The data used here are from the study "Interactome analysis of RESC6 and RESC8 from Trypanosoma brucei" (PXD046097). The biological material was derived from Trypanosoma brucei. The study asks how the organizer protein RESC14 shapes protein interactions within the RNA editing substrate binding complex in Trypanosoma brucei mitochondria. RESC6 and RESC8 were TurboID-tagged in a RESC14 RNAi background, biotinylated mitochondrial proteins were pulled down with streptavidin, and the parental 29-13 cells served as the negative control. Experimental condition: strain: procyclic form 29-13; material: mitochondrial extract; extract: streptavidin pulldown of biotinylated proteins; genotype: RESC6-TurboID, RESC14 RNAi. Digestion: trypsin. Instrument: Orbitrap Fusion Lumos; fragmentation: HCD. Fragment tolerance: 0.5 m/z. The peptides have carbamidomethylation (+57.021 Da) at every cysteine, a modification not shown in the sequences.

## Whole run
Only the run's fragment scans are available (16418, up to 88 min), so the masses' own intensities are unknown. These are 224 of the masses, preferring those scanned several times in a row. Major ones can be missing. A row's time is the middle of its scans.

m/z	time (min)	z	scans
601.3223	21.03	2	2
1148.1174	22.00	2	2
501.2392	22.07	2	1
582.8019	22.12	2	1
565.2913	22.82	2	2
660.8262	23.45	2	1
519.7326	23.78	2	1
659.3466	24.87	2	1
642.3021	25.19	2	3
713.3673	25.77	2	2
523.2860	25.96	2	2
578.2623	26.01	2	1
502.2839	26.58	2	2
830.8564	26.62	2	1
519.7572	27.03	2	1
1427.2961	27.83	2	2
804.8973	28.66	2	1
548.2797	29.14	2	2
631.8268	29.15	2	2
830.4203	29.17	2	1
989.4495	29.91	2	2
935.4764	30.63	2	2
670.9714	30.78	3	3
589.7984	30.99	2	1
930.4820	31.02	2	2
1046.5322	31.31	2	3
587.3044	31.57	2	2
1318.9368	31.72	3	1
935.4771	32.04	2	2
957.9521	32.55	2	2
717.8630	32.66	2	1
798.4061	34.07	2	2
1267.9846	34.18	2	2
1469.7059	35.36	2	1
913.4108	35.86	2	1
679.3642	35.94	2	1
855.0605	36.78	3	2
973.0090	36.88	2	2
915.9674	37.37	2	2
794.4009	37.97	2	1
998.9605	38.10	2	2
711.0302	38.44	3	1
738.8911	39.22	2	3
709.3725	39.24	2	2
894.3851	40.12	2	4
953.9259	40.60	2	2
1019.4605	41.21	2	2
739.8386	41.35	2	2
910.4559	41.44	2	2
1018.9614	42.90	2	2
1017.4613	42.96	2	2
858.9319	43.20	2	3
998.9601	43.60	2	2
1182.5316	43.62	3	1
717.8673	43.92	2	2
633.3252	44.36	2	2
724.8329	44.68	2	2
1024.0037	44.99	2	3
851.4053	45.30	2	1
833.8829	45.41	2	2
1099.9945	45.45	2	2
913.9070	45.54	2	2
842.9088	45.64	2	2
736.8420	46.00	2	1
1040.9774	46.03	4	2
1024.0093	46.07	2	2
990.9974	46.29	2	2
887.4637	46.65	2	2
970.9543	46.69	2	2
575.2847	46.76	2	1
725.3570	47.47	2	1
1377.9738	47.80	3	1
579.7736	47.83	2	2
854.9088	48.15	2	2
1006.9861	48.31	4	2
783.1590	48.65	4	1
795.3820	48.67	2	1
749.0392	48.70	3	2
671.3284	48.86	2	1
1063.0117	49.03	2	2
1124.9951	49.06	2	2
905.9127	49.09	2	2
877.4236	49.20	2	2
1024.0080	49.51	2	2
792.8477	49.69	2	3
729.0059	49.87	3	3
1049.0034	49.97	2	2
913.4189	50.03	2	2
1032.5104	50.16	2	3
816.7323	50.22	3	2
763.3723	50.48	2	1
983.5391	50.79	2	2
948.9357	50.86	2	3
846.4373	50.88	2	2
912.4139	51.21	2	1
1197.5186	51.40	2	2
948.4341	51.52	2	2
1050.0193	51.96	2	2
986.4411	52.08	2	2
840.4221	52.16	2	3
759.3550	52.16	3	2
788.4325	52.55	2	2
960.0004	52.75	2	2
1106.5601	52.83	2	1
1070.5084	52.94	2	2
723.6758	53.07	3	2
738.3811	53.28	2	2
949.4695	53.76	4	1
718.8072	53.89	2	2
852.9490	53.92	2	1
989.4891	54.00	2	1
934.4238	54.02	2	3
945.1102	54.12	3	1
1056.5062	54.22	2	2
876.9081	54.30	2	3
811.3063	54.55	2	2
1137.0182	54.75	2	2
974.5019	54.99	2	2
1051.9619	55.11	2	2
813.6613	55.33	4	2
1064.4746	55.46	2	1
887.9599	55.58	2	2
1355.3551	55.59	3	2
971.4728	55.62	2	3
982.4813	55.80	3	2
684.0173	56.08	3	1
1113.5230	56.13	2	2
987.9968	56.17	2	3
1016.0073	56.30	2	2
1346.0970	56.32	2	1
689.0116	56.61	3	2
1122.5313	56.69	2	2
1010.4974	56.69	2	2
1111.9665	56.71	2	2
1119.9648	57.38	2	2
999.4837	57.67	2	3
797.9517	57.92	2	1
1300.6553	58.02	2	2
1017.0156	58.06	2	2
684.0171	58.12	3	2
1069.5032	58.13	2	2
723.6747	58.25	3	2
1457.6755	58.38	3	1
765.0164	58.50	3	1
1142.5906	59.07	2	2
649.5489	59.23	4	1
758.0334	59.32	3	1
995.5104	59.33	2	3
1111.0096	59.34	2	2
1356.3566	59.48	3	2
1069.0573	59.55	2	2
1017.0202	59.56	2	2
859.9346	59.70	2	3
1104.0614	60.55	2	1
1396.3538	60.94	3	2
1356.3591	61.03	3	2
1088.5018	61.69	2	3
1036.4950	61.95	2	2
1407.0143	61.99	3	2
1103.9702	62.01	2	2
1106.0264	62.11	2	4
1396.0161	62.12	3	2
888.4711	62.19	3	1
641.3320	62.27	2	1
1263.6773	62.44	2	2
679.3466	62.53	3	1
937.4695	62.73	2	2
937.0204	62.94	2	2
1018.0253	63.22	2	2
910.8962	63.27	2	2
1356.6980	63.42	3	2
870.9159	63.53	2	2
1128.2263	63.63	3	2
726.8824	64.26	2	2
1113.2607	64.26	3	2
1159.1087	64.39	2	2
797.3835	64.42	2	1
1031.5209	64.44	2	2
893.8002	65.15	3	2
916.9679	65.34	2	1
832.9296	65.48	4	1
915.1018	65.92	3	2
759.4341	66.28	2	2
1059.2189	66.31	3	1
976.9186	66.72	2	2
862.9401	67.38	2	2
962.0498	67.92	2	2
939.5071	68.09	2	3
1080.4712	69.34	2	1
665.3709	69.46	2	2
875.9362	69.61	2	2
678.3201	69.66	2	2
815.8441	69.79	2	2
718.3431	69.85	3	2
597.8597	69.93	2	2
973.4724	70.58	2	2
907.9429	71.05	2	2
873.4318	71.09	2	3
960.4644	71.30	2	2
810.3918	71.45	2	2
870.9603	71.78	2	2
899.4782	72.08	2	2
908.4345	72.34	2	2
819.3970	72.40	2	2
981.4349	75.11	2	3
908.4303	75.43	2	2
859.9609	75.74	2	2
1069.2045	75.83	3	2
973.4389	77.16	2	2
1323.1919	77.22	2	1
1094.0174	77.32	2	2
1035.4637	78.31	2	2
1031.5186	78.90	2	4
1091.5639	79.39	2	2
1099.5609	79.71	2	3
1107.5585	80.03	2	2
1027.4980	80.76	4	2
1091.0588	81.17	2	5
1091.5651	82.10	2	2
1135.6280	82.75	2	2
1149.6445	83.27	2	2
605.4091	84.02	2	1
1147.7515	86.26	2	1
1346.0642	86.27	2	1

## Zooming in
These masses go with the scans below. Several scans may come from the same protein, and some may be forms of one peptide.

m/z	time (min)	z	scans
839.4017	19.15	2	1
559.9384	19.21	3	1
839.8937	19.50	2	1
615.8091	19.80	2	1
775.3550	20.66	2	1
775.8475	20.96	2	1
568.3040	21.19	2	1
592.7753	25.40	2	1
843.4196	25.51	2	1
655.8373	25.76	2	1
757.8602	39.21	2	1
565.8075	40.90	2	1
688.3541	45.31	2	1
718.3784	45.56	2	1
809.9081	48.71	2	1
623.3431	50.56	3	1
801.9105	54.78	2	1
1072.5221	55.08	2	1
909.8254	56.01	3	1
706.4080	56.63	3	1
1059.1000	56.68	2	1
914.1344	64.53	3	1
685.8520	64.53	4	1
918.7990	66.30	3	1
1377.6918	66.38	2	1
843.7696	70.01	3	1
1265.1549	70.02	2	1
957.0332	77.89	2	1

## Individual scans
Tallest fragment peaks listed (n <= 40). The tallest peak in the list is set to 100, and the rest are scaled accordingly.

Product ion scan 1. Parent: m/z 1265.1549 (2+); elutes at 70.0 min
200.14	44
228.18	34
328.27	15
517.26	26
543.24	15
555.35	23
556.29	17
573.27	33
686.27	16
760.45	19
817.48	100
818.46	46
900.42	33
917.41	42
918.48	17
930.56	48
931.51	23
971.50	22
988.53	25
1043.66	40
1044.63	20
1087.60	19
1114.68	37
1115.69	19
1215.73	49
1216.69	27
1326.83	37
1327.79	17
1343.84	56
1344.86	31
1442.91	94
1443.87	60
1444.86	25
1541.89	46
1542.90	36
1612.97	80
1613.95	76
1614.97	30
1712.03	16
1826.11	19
Assignment: NIEDTMNVAVVQTALLGNEEQIK [firm, 99%]
Source protein: 69 kDa paraflagellar rod protein (PFRA, P22225)
Matched peaks:
200.14	44 "a2"
228.18	34 "b2"
328.27	15 "?"
517.26	26 "y4"
543.24	15 "?"
555.35	23 "b5-H2O"
556.29	17 "?"
573.27	33 "b5"
686.27	16 "b6-H2O"
760.45	19 "y6"
817.48	100 "y7"
818.46	46 "?"
900.42	33 "b8-NH3"
917.41	42 "b8"
918.48	17 "b8 isotope"
930.56	48 "y8"
931.51	23 "y8 isotope"
971.50	22 "b9-NH3"
988.53	25 "b9"
1043.66	40 "y9"
1044.63	20 "y9 isotope"
1087.60	19 "b10"
1114.68	37 "y10"
1115.69	19 "y10 isotope"
1215.73	49 "y11"
1216.69	27 "y11 isotope"
1326.83	37 "?"
1327.79	17 "?"
1343.84	56 "y12"
1344.86	31 "y12 isotope"
1442.91	94 "y13"
1443.87	60 "y13 isotope"
1444.86	25 "?"
1541.89	46 "y14"
1542.90	36 "y14 isotope"
1612.97	80 "y15"
1613.95	76 "y15 isotope"
1614.97	30 "?"
1712.03	16 "y16"
1826.11	19 "y17"

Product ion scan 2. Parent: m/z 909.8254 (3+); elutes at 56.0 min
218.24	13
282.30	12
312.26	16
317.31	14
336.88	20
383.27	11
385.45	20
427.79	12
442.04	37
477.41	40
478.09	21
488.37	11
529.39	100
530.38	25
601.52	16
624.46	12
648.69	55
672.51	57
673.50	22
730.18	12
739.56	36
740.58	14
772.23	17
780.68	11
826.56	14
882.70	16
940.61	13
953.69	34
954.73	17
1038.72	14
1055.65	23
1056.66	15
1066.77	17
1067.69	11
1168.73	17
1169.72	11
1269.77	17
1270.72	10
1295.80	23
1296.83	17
Assignment: RPPHLAPLALNDYTLDNSPIPDVAK [firm, 99%]
Source protein: Uncharacterized protein (Tb06.28P18.1040, Q585M2)
Matched peaks:
218.24	13 "y2"
282.30	12 "?"
312.26	16 "?"
317.31	14 "y3"
336.88	20 "b6++"
383.27	11 "?"
385.45	20 "b7++"
427.79	12 "?"
442.04	37 "b8++"
477.41	40 "b9++"
478.09	21 "?"
488.37	11 "b4"
529.39	100 "y5"
530.38	25 "y5 isotope"
601.52	16 "b5"
624.46	12 "y6-H2O"
648.69	55 "b12++"
672.51	57 "b6"
673.50	22 "b6 isotope"
730.18	12 "b13++"
739.56	36 "y7"
740.58	14 "y7 isotope"
772.23	17 "?"
780.68	11 "b14++"
826.56	14 "y8"
882.70	16 "b8"
940.61	13 "y9"
953.69	34 "b9"
954.73	17 "b9 isotope"
1038.72	14 "a10"
1055.65	23 "y10"
1056.66	15 "y10 isotope"
1066.77	17 "b10"
1067.69	11 "b10 isotope"
1168.73	17 "y11"
1169.72	11 "y11 isotope"
1269.77	17 "y12"
1270.72	10 "y12 isotope"
1295.80	23 "b12"
1296.83	17 "b12 isotope"

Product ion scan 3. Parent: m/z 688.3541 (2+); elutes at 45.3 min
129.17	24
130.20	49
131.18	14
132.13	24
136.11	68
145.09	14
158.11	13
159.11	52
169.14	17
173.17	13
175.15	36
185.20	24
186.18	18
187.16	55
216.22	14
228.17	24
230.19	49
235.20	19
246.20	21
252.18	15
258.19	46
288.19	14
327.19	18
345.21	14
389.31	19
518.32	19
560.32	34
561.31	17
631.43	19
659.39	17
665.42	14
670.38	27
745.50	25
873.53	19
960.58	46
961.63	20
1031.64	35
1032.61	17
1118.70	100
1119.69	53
Assignment: AWSASQNLETLR [firm, 99%]
Source protein: Uncharacterized protein (Tb04.2L9.800, Q581S8)
Matched peaks:
129.17	24 "?"
130.20	49 "?"
131.18	14 "?"
132.13	24 "?"
136.11	68 "?"
145.09	14 "?"
158.11	13 "y1-NH3"
159.11	52 "immonium W"
169.14	17 "?"
173.17	13 "?"
175.15	36 "y1"
185.20	24 "?"
186.18	18 "?"
187.16	55 "?"
216.22	14 "?"
228.17	24 "?"
230.19	49 "a2"
235.20	19 "?"
246.20	21 "?"
252.18	15 "?"
258.19	46 "b2"
288.19	14 "y2"
327.19	18 "b3-H2O"
345.21	14 "b3"
389.31	19 "y3"
518.32	19 "y4"
560.32	34 "?"
561.31	17 "?"
631.43	19 "y5"
659.39	17 "?"
665.42	14 "?"
670.38	27 "?"
745.50	25 "y6"
873.53	19 "y7"
960.58	46 "y8"
961.63	20 "y8 isotope"
1031.64	35 "y9"
1032.61	17 "y9 isotope"
1118.70	100 "y10"
1119.69	53 "y10 isotope"

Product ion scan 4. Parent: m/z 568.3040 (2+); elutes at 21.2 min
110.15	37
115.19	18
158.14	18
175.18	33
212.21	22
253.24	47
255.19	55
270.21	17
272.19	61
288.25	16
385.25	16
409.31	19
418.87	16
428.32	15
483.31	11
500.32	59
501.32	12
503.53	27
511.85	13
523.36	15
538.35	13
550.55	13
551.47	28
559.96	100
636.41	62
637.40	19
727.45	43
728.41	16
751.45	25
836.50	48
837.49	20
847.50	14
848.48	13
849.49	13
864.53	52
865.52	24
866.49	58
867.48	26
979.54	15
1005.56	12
Assignment: LRDDLNHPR [firm, 99%]
Source protein: Uncharacterized protein (Tb06.28P18.1040, Q585M2)
Matched peaks:
110.15	37 "immonium H"
115.19	18 "?"
158.14	18 "y1-NH3"
175.18	33 "y1"
212.21	22 "?"
253.24	47 "b2-NH3"
255.19	55 "y2-NH3"
270.21	17 "b2"
272.19	61 "y2"
288.25	16 "?"
385.25	16 "b3"
409.31	19 "y3"
418.87	16 "?"
428.32	15 "?"
483.31	11 "b4-NH3"
500.32	59 "b4"
501.32	12 "b4 isotope"
503.53	27 "?"
511.85	13 "y8++"
523.36	15 "y4"
538.35	13 "?"
550.55	13 "?"
551.47	28 "?"
559.96	100 "?"
636.41	62 "y5"
637.40	19 "y5 isotope"
727.45	43 "b6"
728.41	16 "b6 isotope"
751.45	25 "y6"
836.50	48 "?"
837.49	20 "?"
847.50	14 "b7-NH3"
848.48	13 "?"
849.49	13 "y7-NH3"
864.53	52 "b7"
865.52	24 "b7 isotope"
866.49	58 "y7"
867.48	26 "y7 isotope"
979.54	15 "?"
1005.56	12 "y8-NH3"

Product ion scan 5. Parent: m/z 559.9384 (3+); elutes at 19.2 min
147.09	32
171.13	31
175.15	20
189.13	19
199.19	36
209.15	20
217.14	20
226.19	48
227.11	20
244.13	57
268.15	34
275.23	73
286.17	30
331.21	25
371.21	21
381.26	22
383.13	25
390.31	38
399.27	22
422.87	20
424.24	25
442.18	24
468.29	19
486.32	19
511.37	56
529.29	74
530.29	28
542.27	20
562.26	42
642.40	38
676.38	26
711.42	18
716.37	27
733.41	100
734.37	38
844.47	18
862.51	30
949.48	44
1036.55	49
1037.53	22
Assignment: KDPTSLSSEGNGDDKK [firm, 99%]
Source protein: Uncharacterized protein (Tb06.28P18.1040, Q585M2)
Matched peaks:
147.09	32 "y1"
171.13	31 "b3++"
175.15	20 "?"
189.13	19 "?"
199.19	36 "?"
209.15	20 "?"
217.14	20 "?"
226.19	48 "b2-H2O"
227.11	20 "?"
244.13	57 "b2"
268.15	34 "?"
275.23	73 "y2"
286.17	30 "?"
331.21	25 "?"
371.21	21 "?"
381.26	22 "?"
383.13	25 "?"
390.31	38 "y3"
399.27	22 "?"
422.87	20 "y8-H2O++"
424.24	25 "b4-H2O"
442.18	24 "b4"
468.29	19 "?"
486.32	19 "?"
511.37	56 "?"
529.29	74 "b5"
530.29	28 "b5 isotope"
542.27	20 "?"
562.26	42 "y5"
642.40	38 "b6"
676.38	26 "y6"
711.42	18 "b7-H2O"
716.37	27 "y7-NH3"
733.41	100 "y7"
734.37	38 "y7 isotope"
844.47	18 "y8-H2O"
862.51	30 "y8"
949.48	44 "y9"
1036.55	49 "y10"
1037.53	22 "y10 isotope"

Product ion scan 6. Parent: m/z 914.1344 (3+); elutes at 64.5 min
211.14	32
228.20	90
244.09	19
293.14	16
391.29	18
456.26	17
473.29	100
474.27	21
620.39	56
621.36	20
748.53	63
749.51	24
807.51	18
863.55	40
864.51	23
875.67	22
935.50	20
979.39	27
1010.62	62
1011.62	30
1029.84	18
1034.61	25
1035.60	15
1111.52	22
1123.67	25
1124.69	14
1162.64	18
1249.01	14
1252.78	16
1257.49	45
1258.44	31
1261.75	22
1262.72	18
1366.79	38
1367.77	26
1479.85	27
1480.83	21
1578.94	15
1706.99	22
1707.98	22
Assignment: VQYEYTHIQVINELFDKFPSNR [firm, 99%]
Source protein: Uncharacterized protein (Tb06.28P18.1040, Q585M2)
Matched peaks:
211.14	32 "b2-NH3"
228.20	90 "b2"
244.09	19 "?"
293.14	16 "?"
391.29	18 "b3"
456.26	17 "y4-NH3 or y11+++"
473.29	100 "y4"
474.27	21 "y4 isotope"
620.39	56 "y5"
621.36	20 "y5 isotope"
748.53	63 "y6"
749.51	24 "y6 isotope"
807.51	18 "?"
863.55	40 "y7"
864.51	23 "y7 isotope"
875.67	22 "?"
935.50	20 "?"
979.39	27 "y16++"
1010.62	62 "y8"
1011.62	30 "y8 isotope"
1029.84	18 "y17++"
1034.61	25 "b8"
1035.60	15 "b8 isotope"
1111.52	22 "y18++"
1123.67	25 "y9"
1124.69	14 "y9 isotope"
1162.64	18 "b9"
1249.01	14 "?"
1252.78	16 "y10"
1257.49	45 "y20++"
1258.44	31 "?"
1261.75	22 "b10"
1262.72	18 "b10 isotope"
1366.79	38 "y11"
1367.77	26 "y11 isotope"
1479.85	27 "y12"
1480.83	21 "y12 isotope"
1578.94	15 "y13"
1706.99	22 "y14"
1707.98	22 "y14 isotope"

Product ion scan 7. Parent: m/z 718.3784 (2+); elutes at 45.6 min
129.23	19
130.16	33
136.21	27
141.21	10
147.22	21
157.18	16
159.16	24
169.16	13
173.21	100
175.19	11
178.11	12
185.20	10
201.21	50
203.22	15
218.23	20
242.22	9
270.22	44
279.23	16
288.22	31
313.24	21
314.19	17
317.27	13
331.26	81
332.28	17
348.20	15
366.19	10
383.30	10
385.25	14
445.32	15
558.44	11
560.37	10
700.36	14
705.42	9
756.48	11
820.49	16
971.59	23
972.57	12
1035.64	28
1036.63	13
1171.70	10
Assignment: SLSLSQDM[Oxidation]LQVAK [firm, 99%]
Source protein: Uncharacterized protein (Tb06.28P18.1040, Q585M2)
Matched peaks:
129.23	19 "y1-H2O"
130.16	33 "y1-NH3"
136.21	27 "?"
141.21	10 "?"
147.22	21 "y1"
157.18	16 "?"
159.16	24 "?"
169.16	13 "?"
173.21	100 "a2"
175.19	11 "?"
178.11	12 "?"
185.20	10 "?"
201.21	50 "b2"
203.22	15 "?"
218.23	20 "y2"
242.22	9 "?"
270.22	44 "b3-H2O"
279.23	16 "?"
288.22	31 "b3"
313.24	21 "?"
314.19	17 "?"
317.27	13 "y3"
331.26	81 "?"
332.28	17 "?"
348.20	15 "?"
366.19	10 "?"
383.30	10 "b4-H2O"
385.25	14 "?"
445.32	15 "y4"
558.44	11 "y5"
560.37	10 "?"
700.36	14 "?"
705.42	9 "y6"
756.48	11 "?"
820.49	16 "y7"
971.59	23 "?"
972.57	12 "?"
1035.64	28 "y9"
1036.63	13 "y9 isotope"
1171.70	10 "?"

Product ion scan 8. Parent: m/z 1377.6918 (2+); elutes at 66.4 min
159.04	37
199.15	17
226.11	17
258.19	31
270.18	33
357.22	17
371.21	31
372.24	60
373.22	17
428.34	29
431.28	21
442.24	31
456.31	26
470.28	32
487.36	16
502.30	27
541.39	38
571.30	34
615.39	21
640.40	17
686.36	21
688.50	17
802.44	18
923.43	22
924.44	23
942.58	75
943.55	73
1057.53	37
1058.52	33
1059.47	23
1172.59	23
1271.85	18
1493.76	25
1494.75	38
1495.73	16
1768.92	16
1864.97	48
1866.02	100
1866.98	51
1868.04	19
Assignment: VVAWLASYPSYFVVDDPTEKDPQK [firm, 99%]
Source protein: Uncharacterized protein (Tb06.28P18.1040, Q585M2)
Matched peaks:
159.04	37 "immonium W"
199.15	17 "b2"
226.11	17 "?"
258.19	31 "y2-NH3"
270.18	33 "b3"
357.22	17 "?"
371.21	31 "?"
372.24	60 "y3"
373.22	17 "y3 isotope"
428.34	29 "a4"
431.28	21 "?"
442.24	31 "?"
456.31	26 "b4"
470.28	32 "y4-NH3"
487.36	16 "y4"
502.30	27 "?"
541.39	38 "a5"
571.30	34 "?"
615.39	21 "y5"
640.40	17 "b6"
686.36	21 "?"
688.50	17 "?"
802.44	18 "?"
923.43	22 "?"
924.44	23 "?"
942.58	75 "y8"
943.55	73 "?"
1057.53	37 "y9"
1058.52	33 "?"
1059.47	23 "?"
1172.59	23 "y10"
1271.85	18 "y11"
1493.76	25 "?"
1494.75	38 "?"
1495.73	16 "?"
1768.92	16 "?"
1864.97	48 "y16"
1866.02	100 "?"
1866.98	51 "?"
1868.04	19 "?"

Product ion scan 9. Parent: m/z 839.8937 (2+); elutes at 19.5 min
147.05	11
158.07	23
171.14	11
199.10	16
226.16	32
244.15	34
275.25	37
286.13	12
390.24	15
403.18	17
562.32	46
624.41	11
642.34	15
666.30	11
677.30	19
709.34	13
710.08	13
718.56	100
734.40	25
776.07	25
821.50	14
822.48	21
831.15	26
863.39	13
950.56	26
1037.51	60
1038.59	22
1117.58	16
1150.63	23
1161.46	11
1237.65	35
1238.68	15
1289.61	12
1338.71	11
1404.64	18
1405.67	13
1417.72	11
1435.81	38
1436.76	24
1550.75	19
Against scan 5, the neutral mass is about 0.98 Da heavier. Recurring here: that scan's b2, b6, y1, y2, y3 and y5.
Assignment: KDPTSLSSEGN[Deamidated]GDDKK [firm, 99%]
Source protein: Uncharacterized protein (Tb06.28P18.1040, Q585M2)
Matched peaks:
147.05	11 "y1"
158.07	23 "?"
171.14	11 "?"
199.10	16 "?"
226.16	32 "b2-H2O"
244.15	34 "b2"
275.25	37 "y2"
286.13	12 "?"
390.24	15 "y3"
403.18	17 "?"
562.32	46 "y5"
624.41	11 "b6-H2O"
642.34	15 "b6"
666.30	11 "?"
677.30	19 "y6"
709.34	13 "?"
710.08	13 "?"
718.56	100 "y14++"
734.40	25 "y7"
776.07	25 "y15++"
821.50	14 "?"
822.48	21 "?"
831.15	26 "parent-H2O++"
863.39	13 "y8"
950.56	26 "y9"
1037.51	60 "y10"
1038.59	22 "y10 isotope"
1117.58	16 "b11"
1150.63	23 "y11"
1161.46	11 "?"
1237.65	35 "y12"
1238.68	15 "y12 isotope"
1289.61	12 "b13"
1338.71	11 "y13"
1404.64	18 "b14"
1405.67	13 "b14 isotope"
1417.72	11 "y14-H2O"
1435.81	38 "y14"
1436.76	24 "y14 isotope"
1550.75	19 "y15"

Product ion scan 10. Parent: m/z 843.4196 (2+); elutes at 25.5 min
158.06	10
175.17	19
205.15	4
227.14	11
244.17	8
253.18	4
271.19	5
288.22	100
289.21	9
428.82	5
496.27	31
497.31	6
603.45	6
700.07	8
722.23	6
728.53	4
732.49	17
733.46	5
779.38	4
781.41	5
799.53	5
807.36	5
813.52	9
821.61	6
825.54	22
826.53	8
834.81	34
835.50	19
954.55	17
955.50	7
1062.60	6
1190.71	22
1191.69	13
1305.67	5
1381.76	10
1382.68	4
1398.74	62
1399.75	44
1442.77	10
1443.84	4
Assignment: SRHDKTNDELSDLR [firm, 99%]
Source protein: 69 kDa paraflagellar rod protein (PFRA, P22225)
Matched peaks:
158.06	10 "?"
175.17	19 "y1"
205.15	4 "?"
227.14	11 "b2-NH3"
244.17	8 "b2"
253.18	4 "?"
271.19	5 "y2-NH3"
288.22	100 "y2"
289.21	9 "?"
428.82	5 "?"
496.27	31 "b4"
497.31	6 "b4 isotope"
603.45	6 "y5"
700.07	8 "b12++"
722.23	6 "y12++"
728.53	4 "?"
732.49	17 "y6"
733.46	5 "y6 isotope"
779.38	4 "?"
781.41	5 "?"
799.53	5 "?"
807.36	5 "?"
813.52	9 "?"
821.61	6 "b7-H2O"
825.54	22 "?"
826.53	8 "?"
834.81	34 "parent-H2O++"
835.50	19 "?"
954.55	17 "b8"
955.50	7 "b8 isotope"
1062.60	6 "y9"
1190.71	22 "y10"
1191.69	13 "y10 isotope"
1305.67	5 "y11"
1381.76	10 "b12-NH3"
1382.68	4 "b12-NH3 isotope"
1398.74	62 "b12"
1399.75	44 "b12 isotope"
1442.77	10 "y12"
1443.84	4 "y12 isotope"

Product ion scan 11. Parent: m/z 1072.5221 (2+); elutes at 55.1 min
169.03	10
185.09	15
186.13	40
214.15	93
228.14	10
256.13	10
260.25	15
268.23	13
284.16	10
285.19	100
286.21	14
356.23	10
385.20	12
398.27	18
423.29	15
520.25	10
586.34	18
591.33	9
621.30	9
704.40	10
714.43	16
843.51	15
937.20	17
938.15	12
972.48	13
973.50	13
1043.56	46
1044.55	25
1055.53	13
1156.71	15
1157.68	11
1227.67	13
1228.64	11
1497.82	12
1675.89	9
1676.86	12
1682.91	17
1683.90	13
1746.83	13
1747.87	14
Assignment: NVAIADGEM[Oxidation]AIAEEQYYIK [firm, 99%]
Source protein: 69 kDa paraflagellar rod protein (PFRA, P22225)
Matched peaks:
169.03	10 "?"
185.09	15 "?"
186.13	40 "a2"
214.15	93 "b2"
228.14	10 "?"
256.13	10 "?"
260.25	15 "y2"
268.23	13 "b3-NH3"
284.16	10 "?"
285.19	100 "b3"
286.21	14 "?"
356.23	10 "?"
385.20	12 "?"
398.27	18 "b4"
423.29	15 "y3"
520.25	10 "?"
586.34	18 "y4"
591.33	9 "?"
621.30	9 "?"
704.40	10 "?"
714.43	16 "y5"
843.51	15 "y6"
937.20	17 "?"
938.15	12 "?"
972.48	13 "y7"
973.50	13 "?"
1043.56	46 "y8"
1044.55	25 "y8 isotope"
1055.53	13 "?"
1156.71	15 "y9"
1157.68	11 "y9 isotope"
1227.67	13 "y10"
1228.64	11 "y10 isotope"
1497.82	12 "?"
1675.89	9 "y14"
1676.86	12 "y14 isotope"
1682.91	17 "?"
1683.90	13 "?"
1746.83	13 "y15"
1747.87	14 "y15 isotope"

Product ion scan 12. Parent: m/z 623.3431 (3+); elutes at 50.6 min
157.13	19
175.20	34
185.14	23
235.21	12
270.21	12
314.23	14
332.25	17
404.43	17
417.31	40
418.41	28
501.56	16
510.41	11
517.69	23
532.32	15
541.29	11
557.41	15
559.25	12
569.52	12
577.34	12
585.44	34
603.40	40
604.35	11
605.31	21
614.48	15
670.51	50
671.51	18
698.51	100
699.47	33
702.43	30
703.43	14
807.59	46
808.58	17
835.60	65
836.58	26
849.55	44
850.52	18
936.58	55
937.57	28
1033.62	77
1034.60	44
Assignment: LRDSLLHPSFVADLER [firm, 99%]
Source protein: Uncharacterized protein (Tb04.2L9.800, Q581S8)
Matched peaks:
157.13	19 "y1-H2O"
175.20	34 "y1"
185.14	23 "?"
235.21	12 "?"
270.21	12 "b2"
314.23	14 "?"
332.25	17 "?"
404.43	17 "?"
417.31	40 "y3"
418.41	28 "?"
501.56	16 "b9-H2O++"
510.41	11 "b9++"
517.69	23 "y9++"
532.32	15 "y4"
541.29	11 "?"
557.41	15 "a5"
559.25	12 "?"
569.52	12 "?"
577.34	12 "?"
585.44	34 "b5"
603.40	40 "y5"
604.35	11 "y5 isotope"
605.31	21 "?"
614.48	15 "?"
670.51	50 "a6"
671.51	18 "?"
698.51	100 "b6"
699.47	33 "b6 isotope"
702.43	30 "y6"
703.43	14 "y6 isotope"
807.59	46 "a7"
808.58	17 "?"
835.60	65 "b7"
836.58	26 "b7 isotope"
849.55	44 "y7"
850.52	18 "y7 isotope"
936.58	55 "y8"
937.57	28 "y8 isotope"
1033.62	77 "y9"
1034.60	44 "y9 isotope"

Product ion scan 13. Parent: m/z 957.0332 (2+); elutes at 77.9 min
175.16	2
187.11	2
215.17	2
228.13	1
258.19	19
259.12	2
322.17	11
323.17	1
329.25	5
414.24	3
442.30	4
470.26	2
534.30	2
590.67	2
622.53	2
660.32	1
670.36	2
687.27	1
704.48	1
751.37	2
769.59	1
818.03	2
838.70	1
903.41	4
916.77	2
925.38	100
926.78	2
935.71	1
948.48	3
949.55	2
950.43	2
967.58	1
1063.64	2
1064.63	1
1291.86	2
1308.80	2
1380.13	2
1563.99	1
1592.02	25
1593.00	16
Assignment: TLNLVEVLELVRPDM[Oxidation]R [firm, 99%]
Source protein: Uncharacterized protein (Tb06.28P18.1040, Q585M2)
Matched peaks:
175.16	2 "y1"
187.11	2 "a2"
215.17	2 "b2"
228.13	1 "?"
258.19	19 "?"
259.12	2 "?"
322.17	11 "y2"
323.17	1 "?"
329.25	5 "b3"
414.24	3 "a4"
442.30	4 "b4"
470.26	2 "?"
534.30	2 "y4"
590.67	2 "?"
622.53	2 "y10++"
660.32	1 "?"
670.36	2 "b6"
687.27	1 "?"
704.48	1 "?"
751.37	2 "?"
769.59	1 "?"
818.03	2 "?"
838.70	1 "?"
903.41	4 "?"
916.77	2 "?"
925.38	100 "?"
926.78	2 "?"
935.71	1 "?"
948.48	3 "?"
949.55	2 "?"
950.43	2 "?"
967.58	1 "?"
1063.64	2 "?"
1064.63	1 "?"
1291.86	2 "?"
1308.80	2 "?"
1380.13	2 "?"
1563.99	1 "?"
1592.02	25 "b14"
1593.00	16 "b14 isotope"

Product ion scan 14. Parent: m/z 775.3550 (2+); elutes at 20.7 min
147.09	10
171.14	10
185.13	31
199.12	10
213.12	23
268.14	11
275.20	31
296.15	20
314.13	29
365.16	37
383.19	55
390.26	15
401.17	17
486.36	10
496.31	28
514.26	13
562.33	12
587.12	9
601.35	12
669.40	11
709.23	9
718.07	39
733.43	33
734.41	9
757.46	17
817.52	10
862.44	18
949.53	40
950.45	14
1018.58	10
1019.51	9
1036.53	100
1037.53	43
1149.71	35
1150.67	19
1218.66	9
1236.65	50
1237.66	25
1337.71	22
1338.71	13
Compared with scan 5, the neutral mass is about 128.10 Da lighter. The peaks in common include that scan's y1, y2, y3, y5, y7, y8, y9 and y10. Shifted by that mass: scan 5's b4 to 314.13 (b3 here), b5 to 401.17 (b4 here), b6 to 514.26 (b5 here).
Assignment: DPTSLSSEGNGDDKK [firm, 99%]
Source protein: Uncharacterized protein (Tb06.28P18.1040, Q585M2)
Matched peaks:
147.09	10 "y1"
171.14	10 "?"
185.13	31 "a2"
199.12	10 "?"
213.12	23 "b2"
268.14	11 "?"
275.20	31 "y2"
296.15	20 "b3-H2O"
314.13	29 "b3"
365.16	37 "?"
383.19	55 "b4-H2O"
390.26	15 "y3"
401.17	17 "b4"
486.36	10 "a5"
496.31	28 "b5-H2O"
514.26	13 "b5"
562.33	12 "y5"
587.12	9 "?"
601.35	12 "b6"
669.40	11 "y13++"
709.23	9 "?"
718.07	39 "y14++"
733.43	33 "y7"
734.41	9 "y7 isotope"
757.46	17 "?"
817.52	10 "b8"
862.44	18 "y8"
949.53	40 "y9"
950.45	14 "y9 isotope"
1018.58	10 "y10-H2O"
1019.51	9 "?"
1036.53	100 "y10"
1037.53	43 "y10 isotope"
1149.71	35 "y11"
1150.67	19 "y11 isotope"
1218.66	9 "y12-H2O"
1236.65	50 "y12"
1237.66	25 "y12 isotope"
1337.71	22 "y13"
1338.71	13 "y13 isotope"

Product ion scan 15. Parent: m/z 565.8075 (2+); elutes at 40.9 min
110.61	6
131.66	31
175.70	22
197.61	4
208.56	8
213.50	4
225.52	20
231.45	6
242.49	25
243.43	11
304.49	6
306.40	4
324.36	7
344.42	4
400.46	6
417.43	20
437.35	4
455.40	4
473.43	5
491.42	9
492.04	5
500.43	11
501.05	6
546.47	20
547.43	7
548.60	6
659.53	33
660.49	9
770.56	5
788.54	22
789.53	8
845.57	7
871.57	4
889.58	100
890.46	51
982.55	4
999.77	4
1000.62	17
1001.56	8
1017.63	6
Assignment: LQTELELER [firm, 99%]
Source protein: Uncharacterized protein (Tb06.28P18.1040, Q585M2)
Matched peaks:
110.61	6 "?"
131.66	31 "?"
175.70	22 "?"
197.61	4 "?"
208.56	8 "?"
213.50	4 "?"
225.52	20 "?"
231.45	6 "?"
242.49	25 "b2"
243.43	11 "?"
304.49	6 "y2"
306.40	4 "?"
324.36	7 "?"
344.42	4 "?"
400.46	6 "y3-NH3"
417.43	20 "y3"
437.35	4 "?"
455.40	4 "b4-NH3"
473.43	5 "?"
491.42	9 "?"
492.04	5 "?"
500.43	11 "y8-H2O++"
501.05	6 "?"
546.47	20 "y4"
547.43	7 "y4 isotope"
548.60	6 "?"
659.53	33 "y5"
660.49	9 "y5 isotope"
770.56	5 "y6-H2O"
788.54	22 "y6"
789.53	8 "y6 isotope"
845.57	7 "?"
871.57	4 "y7-H2O"
889.58	100 "y7"
890.46	51 "y7 isotope"
982.55	4 "?"
999.77	4 "y8-H2O"
1000.62	17 "y8-NH3"
1001.56	8 "y8-NH3 isotope"
1017.63	6 "y8"

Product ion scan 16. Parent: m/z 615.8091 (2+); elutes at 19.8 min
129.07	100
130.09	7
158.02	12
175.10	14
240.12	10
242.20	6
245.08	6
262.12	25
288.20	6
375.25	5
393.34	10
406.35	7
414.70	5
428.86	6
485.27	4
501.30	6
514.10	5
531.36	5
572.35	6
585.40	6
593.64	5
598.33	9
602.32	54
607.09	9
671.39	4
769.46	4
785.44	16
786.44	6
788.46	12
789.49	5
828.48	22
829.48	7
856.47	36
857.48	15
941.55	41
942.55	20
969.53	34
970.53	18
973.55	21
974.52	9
Assignment: EKGQGAENEIR [good, 90%]
Source protein: DNA/RNA-binding protein Alba-like domain-containing protein (Tb04.29M18.690, Q583J0)
Matched peaks:
129.07	100 "?"
130.09	7 "?"
158.02	12 "y1-NH3"
175.10	14 "y1"
240.12	10 "b2-H2O"
242.20	6 "?"
245.08	6 "?"
262.12	25 "?"
288.20	6 "y2"
375.25	5 "?"
393.34	10 "?"
406.35	7 "?"
414.70	5 "?"
428.86	6 "?"
485.27	4 "?"
501.30	6 "?"
514.10	5 "?"
531.36	5 "y4"
572.35	6 "?"
585.40	6 "?"
593.64	5 "?"
598.33	9 "?"
602.32	54 "?"
607.09	9 "parent-H2O++"
671.39	4 "?"
769.46	4 "?"
785.44	16 "?"
786.44	6 "?"
788.46	12 "y7"
789.49	5 "y7 isotope"
828.48	22 "?"
829.48	7 "?"
856.47	36 "?"
857.48	15 "?"
941.55	41 "?"
942.55	20 "?"
969.53	34 "?"
970.53	18 "?"
973.55	21 "y9"
974.52	9 "y9 isotope"

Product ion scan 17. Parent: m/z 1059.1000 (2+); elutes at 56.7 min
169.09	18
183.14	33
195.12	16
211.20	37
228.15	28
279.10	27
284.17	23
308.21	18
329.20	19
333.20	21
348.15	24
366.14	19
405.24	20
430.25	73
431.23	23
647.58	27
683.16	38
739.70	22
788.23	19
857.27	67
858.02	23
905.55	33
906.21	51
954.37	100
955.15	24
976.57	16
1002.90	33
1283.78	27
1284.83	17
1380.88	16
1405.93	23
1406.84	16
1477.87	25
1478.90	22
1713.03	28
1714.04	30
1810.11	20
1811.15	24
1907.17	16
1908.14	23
Assignment: LPPPPPLPGAVASTHAALPWK [good, 90%]
Source protein: Uncharacterized protein (Tb06.28P18.1040, Q585M2)
Matched peaks:
169.09	18 "?"
183.14	33 "a2"
195.12	16 "?"
211.20	37 "b2"
228.15	28 "?"
279.10	27 "?"
284.17	23 "?"
308.21	18 "b3"
329.20	19 "?"
333.20	21 "y2"
348.15	24 "?"
366.14	19 "?"
405.24	20 "b4"
430.25	73 "y3"
431.23	23 "y3 isotope"
647.58	27 "?"
683.16	38 "?"
739.70	22 "?"
788.23	19 "b17++"
857.27	67 "y17++"
858.02	23 "?"
905.55	33 "y18++"
906.21	51 "?"
954.37	100 "y19++"
955.15	24 "?"
976.57	16 "?"
1002.90	33 "y20++"
1283.78	27 "?"
1284.83	17 "?"
1380.88	16 "?"
1405.93	23 "y14"
1406.84	16 "y14 isotope"
1477.87	25 "?"
1478.90	22 "?"
1713.03	28 "y17"
1714.04	30 "y17 isotope"
1810.11	20 "y18"
1811.15	24 "y18 isotope"
1907.17	16 "y19"
1908.14	23 "y19 isotope"

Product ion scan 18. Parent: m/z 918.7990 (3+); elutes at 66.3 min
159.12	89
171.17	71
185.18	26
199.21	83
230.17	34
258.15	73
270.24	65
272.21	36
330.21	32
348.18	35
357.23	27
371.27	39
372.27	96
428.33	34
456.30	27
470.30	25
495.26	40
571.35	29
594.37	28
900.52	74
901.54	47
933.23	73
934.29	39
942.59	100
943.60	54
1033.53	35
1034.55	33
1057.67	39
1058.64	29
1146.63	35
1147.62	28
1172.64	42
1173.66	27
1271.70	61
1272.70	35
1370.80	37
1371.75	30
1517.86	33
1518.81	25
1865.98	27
Same neutral mass as scan 8, in a different charge state and at about the same time. Shared peaks include scan 8's b2, b3, b4, y3, y8, y9, y10 and y11.
Assignment: VVAWLASYPSYFVVDDPTEKDPQK [good, 90%]
Source protein: Uncharacterized protein (Tb06.28P18.1040, Q585M2)
Matched peaks:
159.12	89 "immonium W"
171.17	71 "a2"
185.18	26 "?"
199.21	83 "b2"
230.17	34 "?"
258.15	73 "?"
270.24	65 "b3"
272.21	36 "?"
330.21	32 "?"
348.18	35 "?"
357.23	27 "?"
371.27	39 "?"
372.27	96 "y3"
428.33	34 "a4"
456.30	27 "b4"
470.30	25 "y4-NH3"
495.26	40 "?"
571.35	29 "?"
594.37	28 "?"
900.52	74 "?"
901.54	47 "?"
933.23	73 "y16++"
934.29	39 "?"
942.59	100 "y8"
943.60	54 "y8 isotope"
1033.53	35 "?"
1034.55	33 "?"
1057.67	39 "y9"
1058.64	29 "y9 isotope"
1146.63	35 "?"
1147.62	28 "?"
1172.64	42 "y10"
1173.66	27 "y10 isotope"
1271.70	61 "y11"
1272.70	35 "y11 isotope"
1370.80	37 "y12"
1371.75	30 "y12 isotope"
1517.86	33 "y13"
1518.81	25 "y13 isotope"
1865.98	27 "?"

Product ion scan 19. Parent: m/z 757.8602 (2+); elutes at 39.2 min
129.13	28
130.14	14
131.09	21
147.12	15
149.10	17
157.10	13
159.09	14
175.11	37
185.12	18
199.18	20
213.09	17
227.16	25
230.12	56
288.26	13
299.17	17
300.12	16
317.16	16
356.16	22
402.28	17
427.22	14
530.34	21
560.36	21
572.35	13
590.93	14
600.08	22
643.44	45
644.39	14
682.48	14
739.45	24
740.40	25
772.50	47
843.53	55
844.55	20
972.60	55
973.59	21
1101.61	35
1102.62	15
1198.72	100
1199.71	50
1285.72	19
Assignment: NDSPEEAELQNIR [firm, 99%]
Source protein: Uncharacterized protein (Tb11.01.7900, Q381G4)
Matched peaks:
129.13	28 "?"
130.14	14 "?"
131.09	21 "?"
147.12	15 "?"
149.10	17 "?"
157.10	13 "y1-H2O"
159.09	14 "?"
175.11	37 "y1"
185.12	18 "?"
199.18	20 "?"
213.09	17 "b2-NH3"
227.16	25 "?"
230.12	56 "b2"
288.26	13 "y2"
299.17	17 "b3-H2O"
300.12	16 "?"
317.16	16 "b3"
356.16	22 "?"
402.28	17 "y3"
427.22	14 "?"
530.34	21 "y4"
560.36	21 "?"
572.35	13 "?"
590.93	14 "y10-H2O++"
600.08	22 "y10++"
643.44	45 "y5"
644.39	14 "y5 isotope"
682.48	14 "?"
739.45	24 "?"
740.40	25 "?"
772.50	47 "y6"
843.53	55 "y7"
844.55	20 "y7 isotope"
972.60	55 "y8"
973.59	21 "y8 isotope"
1101.61	35 "y9"
1102.62	15 "y9 isotope"
1198.72	100 "y10"
1199.71	50 "y10 isotope"
1285.72	19 "y11"

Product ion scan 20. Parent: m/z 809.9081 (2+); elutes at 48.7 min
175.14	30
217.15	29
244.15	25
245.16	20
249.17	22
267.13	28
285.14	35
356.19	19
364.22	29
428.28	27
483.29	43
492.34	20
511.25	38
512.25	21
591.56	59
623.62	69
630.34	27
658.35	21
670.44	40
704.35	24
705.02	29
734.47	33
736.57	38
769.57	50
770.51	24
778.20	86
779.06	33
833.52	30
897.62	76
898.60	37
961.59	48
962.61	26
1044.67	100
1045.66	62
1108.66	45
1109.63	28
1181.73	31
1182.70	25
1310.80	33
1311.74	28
Assignment: FPEHFQVIEGM[Oxidation]IR [firm, 99%]
Source protein: Uncharacterized protein (Tb06.28P18.1040, Q585M2)
Matched peaks:
175.14	30 "y1"
217.15	29 "a2"
244.15	25 "?"
245.16	20 "b2"
249.17	22 "?"
267.13	28 "?"
285.14	35 "?"
356.19	19 "b3-H2O"
364.22	29 "?"
428.28	27 "?"
483.29	43 "a4"
492.34	20 "y4"
511.25	38 "b4"
512.25	21 "?"
591.56	59 "?"
623.62	69 "y10++"
630.34	27 "a5"
658.35	21 "b5"
670.44	40 "?"
704.35	24 "?"
705.02	29 "?"
734.47	33 "y6"
736.57	38 "y12++"
769.57	50 "?"
770.51	24 "?"
778.20	86 "?"
779.06	33 "?"
833.52	30 "y7"
897.62	76 "?"
898.60	37 "?"
961.59	48 "y8"
962.61	26 "y8 isotope"
1044.67	100 "?"
1045.66	62 "?"
1108.66	45 "y9"
1109.63	28 "?"
1181.73	31 "?"
1182.70	25 "?"
1310.80	33 "?"
1311.74	28 "?"

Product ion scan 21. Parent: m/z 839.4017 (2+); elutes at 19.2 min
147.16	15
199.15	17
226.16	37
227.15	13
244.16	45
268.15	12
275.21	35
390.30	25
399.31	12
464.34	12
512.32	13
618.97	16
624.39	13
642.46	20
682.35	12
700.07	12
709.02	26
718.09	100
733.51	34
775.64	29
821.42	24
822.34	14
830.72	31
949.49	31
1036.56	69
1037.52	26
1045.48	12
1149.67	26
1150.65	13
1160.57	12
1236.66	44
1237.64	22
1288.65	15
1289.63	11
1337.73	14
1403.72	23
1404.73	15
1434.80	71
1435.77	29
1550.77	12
The same neutral mass as scan 5, at another charge and at about the same time. The peaks in common include that scan's b2, b6, y1, y2, y3, y7, y9 and y10.
Assignment: KDPTSLSSEGNGDDKK [firm, 99%]
Source protein: Uncharacterized protein (Tb06.28P18.1040, Q585M2)
Matched peaks:
147.16	15 "y1"
199.15	17 "?"
226.16	37 "b2-H2O"
227.15	13 "?"
244.16	45 "b2"
268.15	12 "?"
275.21	35 "y2"
390.30	25 "y3"
399.31	12 "?"
464.34	12 "?"
512.32	13 "b5-NH3"
618.97	16 "y12++"
624.39	13 "b6-H2O"
642.46	20 "b6"
682.35	12 "?"
700.07	12 "?"
709.02	26 "y14-H2O++"
718.09	100 "y14++"
733.51	34 "y7"
775.64	29 "y15++"
821.42	24 "?"
822.34	14 "?"
830.72	31 "parent-H2O++"
949.49	31 "y9"
1036.56	69 "y10"
1037.52	26 "y10 isotope"
1045.48	12 "?"
1149.67	26 "y11"
1150.65	13 "y11 isotope"
1160.57	12 "?"
1236.66	44 "y12"
1237.64	22 "y12 isotope"
1288.65	15 "b13"
1289.63	11 "b13 isotope"
1337.73	14 "y13"
1403.72	23 "b14"
1404.73	15 "b14 isotope"
1434.80	71 "y14"
1435.77	29 "y14 isotope"
1550.77	12 "?"

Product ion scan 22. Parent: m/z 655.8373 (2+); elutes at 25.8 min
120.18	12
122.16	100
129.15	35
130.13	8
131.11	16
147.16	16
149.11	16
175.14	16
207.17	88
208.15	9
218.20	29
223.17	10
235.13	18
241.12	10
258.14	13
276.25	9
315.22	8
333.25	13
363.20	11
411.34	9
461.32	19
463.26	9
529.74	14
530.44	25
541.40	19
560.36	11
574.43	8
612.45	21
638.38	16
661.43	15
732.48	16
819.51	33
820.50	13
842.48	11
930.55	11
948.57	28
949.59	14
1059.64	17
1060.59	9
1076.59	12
Assignment: SFQESASIKDAK [firm, 99%]
Source protein: 69 kDa paraflagellar rod protein (PFRA, P22225)
Matched peaks:
120.18	12 "immonium F"
122.16	100 "?"
129.15	35 "y1-H2O"
130.13	8 "?"
131.11	16 "?"
147.16	16 "y1"
149.11	16 "?"
175.14	16 "?"
207.17	88 "a2"
208.15	9 "?"
218.20	29 "y2"
223.17	10 "?"
235.13	18 "b2"
241.12	10 "?"
258.14	13 "?"
276.25	9 "?"
315.22	8 "y3-H2O"
333.25	13 "y3"
363.20	11 "b3"
411.34	9 "?"
461.32	19 "y4"
463.26	9 "?"
529.74	14 "?"
530.44	25 "?"
541.40	19 "?"
560.36	11 "?"
574.43	8 "y5"
612.45	21 "y11++"
638.38	16 "?"
661.43	15 "y6"
732.48	16 "y7"
819.51	33 "y8"
820.50	13 "y8 isotope"
842.48	11 "?"
930.55	11 "y9-H2O"
948.57	28 "y9"
949.59	14 "y9 isotope"
1059.64	17 "?"
1060.59	9 "?"
1076.59	12 "y10"

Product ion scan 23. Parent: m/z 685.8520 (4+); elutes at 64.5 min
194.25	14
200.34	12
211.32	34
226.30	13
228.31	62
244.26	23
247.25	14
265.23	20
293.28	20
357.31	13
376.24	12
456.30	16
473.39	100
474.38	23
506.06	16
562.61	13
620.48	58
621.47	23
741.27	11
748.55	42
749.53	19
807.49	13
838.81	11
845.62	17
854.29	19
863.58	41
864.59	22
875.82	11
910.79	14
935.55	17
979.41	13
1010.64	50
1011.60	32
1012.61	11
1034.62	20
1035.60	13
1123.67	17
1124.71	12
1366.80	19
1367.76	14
The same neutral mass as scan 6, in a different charge state and at about the same time. Recurring here: scan 6's y4, y5, y6, y7, y8, y9, y11 and y16++.
Assignment: VQYEYTHIQVINELFDKFPSNR [firm, 99%]
Source protein: Uncharacterized protein (Tb06.28P18.1040, Q585M2)
Matched peaks:
194.25	14 "?"
200.34	12 "a2"
211.32	34 "b2-NH3"
226.30	13 "?"
228.31	62 "b2"
244.26	23 "?"
247.25	14 "?"
265.23	20 "?"
293.28	20 "?"
357.31	13 "?"
376.24	12 "y3"
456.30	16 "y4-NH3"
473.39	100 "y4"
474.38	23 "y4 isotope"
506.06	16 "y8++"
562.61	13 "y9++"
620.48	58 "y5"
621.47	23 "y5 isotope"
741.27	11 "y18+++"
748.55	42 "y6"
749.53	19 "y6 isotope"
807.49	13 "?"
838.81	11 "y20+++"
845.62	17 "?"
854.29	19 "y14++"
863.58	41 "y7"
864.59	22 "y7 isotope"
875.82	11 "?"
910.79	14 "y15++"
935.55	17 "?"
979.41	13 "y16++"
1010.64	50 "y8"
1011.60	32 "y8 isotope"
1012.61	11 "?"
1034.62	20 "b8"
1035.60	13 "b8 isotope"
1123.67	17 "y9"
1124.71	12 "y9 isotope"
1366.80	19 "y11"
1367.76	14 "y11 isotope"

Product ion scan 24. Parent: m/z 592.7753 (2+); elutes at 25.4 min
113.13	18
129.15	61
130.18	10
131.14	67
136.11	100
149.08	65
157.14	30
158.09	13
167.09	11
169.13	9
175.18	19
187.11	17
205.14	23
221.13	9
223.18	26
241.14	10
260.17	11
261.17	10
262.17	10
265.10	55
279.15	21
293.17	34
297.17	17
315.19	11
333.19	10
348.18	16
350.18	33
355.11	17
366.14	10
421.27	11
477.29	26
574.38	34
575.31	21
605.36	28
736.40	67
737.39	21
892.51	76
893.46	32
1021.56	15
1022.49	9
Assignment: YEGVMQSQSR [firm, 99%]
Source protein: Uncharacterized protein (Tb06.28P18.1040, Q585M2)
Matched peaks:
113.13	18 "?"
129.15	61 "?"
130.18	10 "?"
131.14	67 "?"
136.11	100 "?"
149.08	65 "?"
157.14	30 "y1-H2O"
158.09	13 "?"
167.09	11 "?"
169.13	9 "?"
175.18	19 "y1"
187.11	17 "?"
205.14	23 "?"
221.13	9 "?"
223.18	26 "?"
241.14	10 "?"
260.17	11 "?"
261.17	10 "?"
262.17	10 "y2"
265.10	55 "a2"
279.15	21 "?"
293.17	34 "b2"
297.17	17 "?"
315.19	11 "?"
333.19	10 "b3-NH3"
348.18	16 "?"
350.18	33 "b3"
355.11	17 "?"
366.14	10 "?"
421.27	11 "a4"
477.29	26 "y4"
574.38	34 "?"
575.31	21 "?"
605.36	28 "y5"
736.40	67 "y6"
737.39	21 "y6 isotope"
892.51	76 "y8"
893.46	32 "y8 isotope"
1021.56	15 "y9"
1022.49	9 "y9 isotope"

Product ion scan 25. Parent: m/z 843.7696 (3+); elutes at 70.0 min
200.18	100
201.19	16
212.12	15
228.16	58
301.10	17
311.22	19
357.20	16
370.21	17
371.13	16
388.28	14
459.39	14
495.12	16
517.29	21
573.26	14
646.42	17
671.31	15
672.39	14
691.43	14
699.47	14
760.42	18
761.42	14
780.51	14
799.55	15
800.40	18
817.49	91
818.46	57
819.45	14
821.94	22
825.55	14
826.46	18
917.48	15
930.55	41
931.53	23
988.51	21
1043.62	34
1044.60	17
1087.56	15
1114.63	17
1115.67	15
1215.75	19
Same neutral mass as scan 1, at another charge and at about the same time. The peaks in common include scan 1's b10, y4, y6, y7, y8, y9, y10 and y11.
Assignment: NIEDTMNVAVVQTALLGNEEQIK [firm, 99%]
Source protein: 69 kDa paraflagellar rod protein (PFRA, P22225)
Matched peaks:
200.18	100 "a2"
201.19	16 "?"
212.12	15 "?"
228.16	58 "b2"
301.10	17 "?"
311.22	19 "?"
357.20	16 "b3"
370.21	17 "y3-H2O"
371.13	16 "?"
388.28	14 "y3"
459.39	14 "b8++"
495.12	16 "?"
517.29	21 "y4"
573.26	14 "b5"
646.42	17 "y5"
671.31	15 "?"
672.39	14 "?"
691.43	14 "?"
699.47	14 "b13-H2O++"
760.42	18 "y6"
761.42	14 "?"
780.51	14 "?"
799.55	15 "?"
800.40	18 "?"
817.49	91 "y7"
818.46	57 "?"
819.45	14 "?"
821.94	22 "?"
825.55	14 "?"
826.46	18 "?"
917.48	15 "b8"
930.55	41 "y8"
931.53	23 "y8 isotope"
988.51	21 "b9"
1043.62	34 "y9"
1044.60	17 "y9 isotope"
1087.56	15 "b10"
1114.63	17 "y10"
1115.67	15 "y10 isotope"
1215.75	19 "y11"

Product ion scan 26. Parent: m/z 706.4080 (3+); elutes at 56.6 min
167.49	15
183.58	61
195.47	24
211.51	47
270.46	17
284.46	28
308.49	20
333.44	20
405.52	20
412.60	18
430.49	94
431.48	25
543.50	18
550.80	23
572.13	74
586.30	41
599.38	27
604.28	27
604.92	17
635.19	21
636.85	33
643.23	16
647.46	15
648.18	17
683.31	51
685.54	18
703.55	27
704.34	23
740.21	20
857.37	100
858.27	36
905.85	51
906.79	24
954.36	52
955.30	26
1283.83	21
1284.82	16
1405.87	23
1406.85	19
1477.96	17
Same neutral mass as scan 17, at another charge and at about the same time. Recurring here: that scan's b3, b4, y2, y3, y14, y17++, y18++ and y19++.
Assignment: LPPPPPLPGAVASTHAALPWK [good, 90%]
Source protein: Uncharacterized protein (Tb06.28P18.1040, Q585M2)
Matched peaks:
167.49	15 "y2++"
183.58	61 "a2"
195.47	24 "?"
211.51	47 "b2"
270.46	17 "?"
284.46	28 "?"
308.49	20 "b3"
333.44	20 "y2"
405.52	20 "b4"
412.60	18 "?"
430.49	94 "y3"
431.48	25 "y3 isotope"
543.50	18 "y4"
550.80	23 "?"
572.13	74 "y17+++"
586.30	41 "?"
599.38	27 "b6"
604.28	27 "y18+++"
604.92	17 "?"
635.19	21 "?"
636.85	33 "y19+++"
643.23	16 "?"
647.46	15 "?"
648.18	17 "?"
683.31	51 "?"
685.54	18 "y6"
703.55	27 "y14++"
704.34	23 "?"
740.21	20 "?"
857.37	100 "y17++"
858.27	36 "?"
905.85	51 "y18++"
906.79	24 "?"
954.36	52 "y19++"
955.30	26 "?"
1283.83	21 "?"
1284.82	16 "?"
1405.87	23 "y14"
1406.85	19 "y14 isotope"
1477.96	17 "?"

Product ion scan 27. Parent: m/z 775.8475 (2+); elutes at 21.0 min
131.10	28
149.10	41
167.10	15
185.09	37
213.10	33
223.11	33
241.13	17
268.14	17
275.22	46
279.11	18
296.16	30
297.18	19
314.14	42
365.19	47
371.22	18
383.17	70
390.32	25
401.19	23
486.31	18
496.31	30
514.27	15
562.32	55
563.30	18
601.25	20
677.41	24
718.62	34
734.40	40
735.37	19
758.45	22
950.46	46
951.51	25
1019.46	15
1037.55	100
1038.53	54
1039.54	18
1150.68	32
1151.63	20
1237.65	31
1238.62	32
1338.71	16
Relative to scan 14, the neutral mass is about 0.98 Da heavier. The peaks in common include that scan's b2, b3, b4, b5, b6, y2, y3 and y5.
Assignment: DPTSLSSEGN[Deamidated]GDDKK [good, 95%]
Source protein: Uncharacterized protein (Tb06.28P18.1040, Q585M2)
Matched peaks:
131.10	28 "?"
149.10	41 "?"
167.10	15 "?"
185.09	37 "a2"
213.10	33 "b2"
223.11	33 "?"
241.13	17 "?"
268.14	17 "?"
275.22	46 "y2"
279.11	18 "?"
296.16	30 "b3-H2O"
297.18	19 "?"
314.14	42 "b3"
365.19	47 "?"
371.22	18 "?"
383.17	70 "b4-H2O"
390.32	25 "y3"
401.19	23 "b4"
486.31	18 "a5"
496.31	30 "b5-H2O"
514.27	15 "b5"
562.32	55 "y5"
563.30	18 "y5 isotope"
601.25	20 "b6"
677.41	24 "y6"
718.62	34 "y14++"
734.40	40 "y7"
735.37	19 "y7 isotope"
758.45	22 "?"
950.46	46 "y9"
951.51	25 "y9 isotope"
1019.46	15 "y10-H2O"
1037.55	100 "y10"
1038.53	54 "y10 isotope"
1039.54	18 "?"
1150.68	32 "y11"
1151.63	20 "y11 isotope"
1237.65	31 "y12"
1238.62	32 "?"
1338.71	16 "y13"

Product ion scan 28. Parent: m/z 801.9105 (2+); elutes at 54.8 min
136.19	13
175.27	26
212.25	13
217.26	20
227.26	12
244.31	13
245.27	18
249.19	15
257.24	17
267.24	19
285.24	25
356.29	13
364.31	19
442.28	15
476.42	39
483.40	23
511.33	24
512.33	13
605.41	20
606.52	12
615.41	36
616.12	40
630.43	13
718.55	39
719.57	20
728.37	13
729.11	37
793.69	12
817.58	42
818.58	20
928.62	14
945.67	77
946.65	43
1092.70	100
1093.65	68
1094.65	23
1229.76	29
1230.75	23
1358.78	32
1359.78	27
Relative to scan 20, this peptide measures about 16.00 Da lighter. The peaks in common include that scan's b2, b4 and y1. Shifted by that mass: scan 20's y4 to 476.42, y6 to 718.55, y7 to 817.58, y8 to 945.67, y9 to 1092.70.
Assignment: FPEHFQVIEGMIR [firm, 99%]
Source protein: Uncharacterized protein (Tb06.28P18.1040, Q585M2)
Matched peaks:
136.19	13 "?"
175.27	26 "y1"
212.25	13 "?"
217.26	20 "a2"
227.26	12 "b2-H2O"
244.31	13 "?"
245.27	18 "b2"
249.19	15 "?"
257.24	17 "?"
267.24	19 "?"
285.24	25 "?"
356.29	13 "b3-H2O"
364.31	19 "?"
442.28	15 "?"
476.42	39 "y4"
483.40	23 "a4"
511.33	24 "b4"
512.33	13 "?"
605.41	20 "y5"
606.52	12 "?"
615.41	36 "y10++"
616.12	40 "?"
630.43	13 "a5"
718.55	39 "y6"
719.57	20 "y6 isotope"
728.37	13 "y12++"
729.11	37 "?"
793.69	12 "?"
817.58	42 "y7"
818.58	20 "y7 isotope"
928.62	14 "y8-NH3"
945.67	77 "y8"
946.65	43 "y8 isotope"
1092.70	100 "y9"
1093.65	68 "y9 isotope"
1094.65	23 "?"
1229.76	29 "y10"
1230.75	23 "y10 isotope"
1358.78	32 "y11"
1359.78	27 "y11 isotope"

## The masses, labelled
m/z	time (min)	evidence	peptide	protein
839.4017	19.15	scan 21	KDPTSLSSEGNGDDKK	Uncharacterized protein (Q585M2)
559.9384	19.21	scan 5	KDPTSLSSEGNGDDKK	Uncharacterized protein (Q585M2)
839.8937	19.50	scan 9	KDPTSLSSEGN[Deamidated]GDDKK	Uncharacterized protein (Q585M2)
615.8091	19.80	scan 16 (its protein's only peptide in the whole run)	EKGQGAENEIR	Tb04.29M18.690 (rests on one peptide)
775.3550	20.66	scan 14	DPTSLSSEGNGDDKK	Uncharacterized protein (Q585M2)
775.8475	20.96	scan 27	DPTSLSSEGN[Deamidated]GDDKK	Uncharacterized protein (Q585M2)
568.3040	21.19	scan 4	LRDDLNHPR	Uncharacterized protein (Q585M2)
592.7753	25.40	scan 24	YEGVMQSQSR	Uncharacterized protein (Q585M2)
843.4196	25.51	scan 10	SRHDKTNDELSDLR	PFRA
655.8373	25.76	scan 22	SFQESASIKDAK	PFRA
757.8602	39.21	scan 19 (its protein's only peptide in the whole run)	NDSPEEAELQNIR	Uncharacterized protein (Q381G4) (rests on one peptide)
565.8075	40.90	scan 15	LQTELELER	Uncharacterized protein (Q585M2)
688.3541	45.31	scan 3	AWSASQNLETLR	Tb04.2L9.800
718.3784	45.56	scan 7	SLSLSQDM[Oxidation]LQVAK	Uncharacterized protein (Q585M2)
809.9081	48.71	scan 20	FPEHFQVIEGM[Oxidation]IR	Uncharacterized protein (Q585M2)
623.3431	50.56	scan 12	LRDSLLHPSFVADLER	Tb04.2L9.800
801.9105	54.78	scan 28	FPEHFQVIEGMIR	Uncharacterized protein (Q585M2)
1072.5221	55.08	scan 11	NVAIADGEM[Oxidation]AIAEEQYYIK	PFRA
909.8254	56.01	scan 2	RPPHLAPLALNDYTLDNSPIPDVAK	Uncharacterized protein (Q585M2)
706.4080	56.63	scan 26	LPPPPPLPGAVASTHAALPWK	Uncharacterized protein (Q585M2)
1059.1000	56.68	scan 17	LPPPPPLPGAVASTHAALPWK	Uncharacterized protein (Q585M2)
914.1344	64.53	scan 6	VQYEYTHIQVINELFDKFPSNR	Uncharacterized protein (Q585M2)
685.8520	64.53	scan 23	VQYEYTHIQVINELFDKFPSNR	Uncharacterized protein (Q585M2)
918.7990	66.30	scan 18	VVAWLASYPSYFVVDDPTEKDPQK	Uncharacterized protein (Q585M2)
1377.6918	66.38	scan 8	VVAWLASYPSYFVVDDPTEKDPQK	Uncharacterized protein (Q585M2)
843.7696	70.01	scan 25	NIEDTMNVAVVQTALLGNEEQIK	PFRA
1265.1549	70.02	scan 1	NIEDTMNVAVVQTALLGNEEQIK	PFRA
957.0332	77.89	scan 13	TLNLVEVLELVRPDM[Oxidation]R	Uncharacterized protein (Q585M2)

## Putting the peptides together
- Scans 1, 10, 11, 22 and 25: 4 peptides of 69 kDa paraflagellar rod protein (PFRA, P22225). These scans cover residues 184-206, 220-238, 276-287 and 423-436 of its 600 residues.
- Scans 2, 4, 5, 6, 7, 8, 9, 13, 14, 15, 17, 18, 20, 21, 23, 24, 26, 27 and 28: 12 peptides of Uncharacterized protein (Tb06.28P18.1040, Q585M2). These scans cover residues 47-67, 133-141, 246-258, 260-284, 333-345, 352-367, 398-435, 442-465, 541-549 and 587-596 of its 602 residues.
- Scans 3 and 12: 2 peptides of Uncharacterized protein (Tb04.2L9.800, Q581S8). These scans cover residues 17-28 and 265-280 of its 970 residues.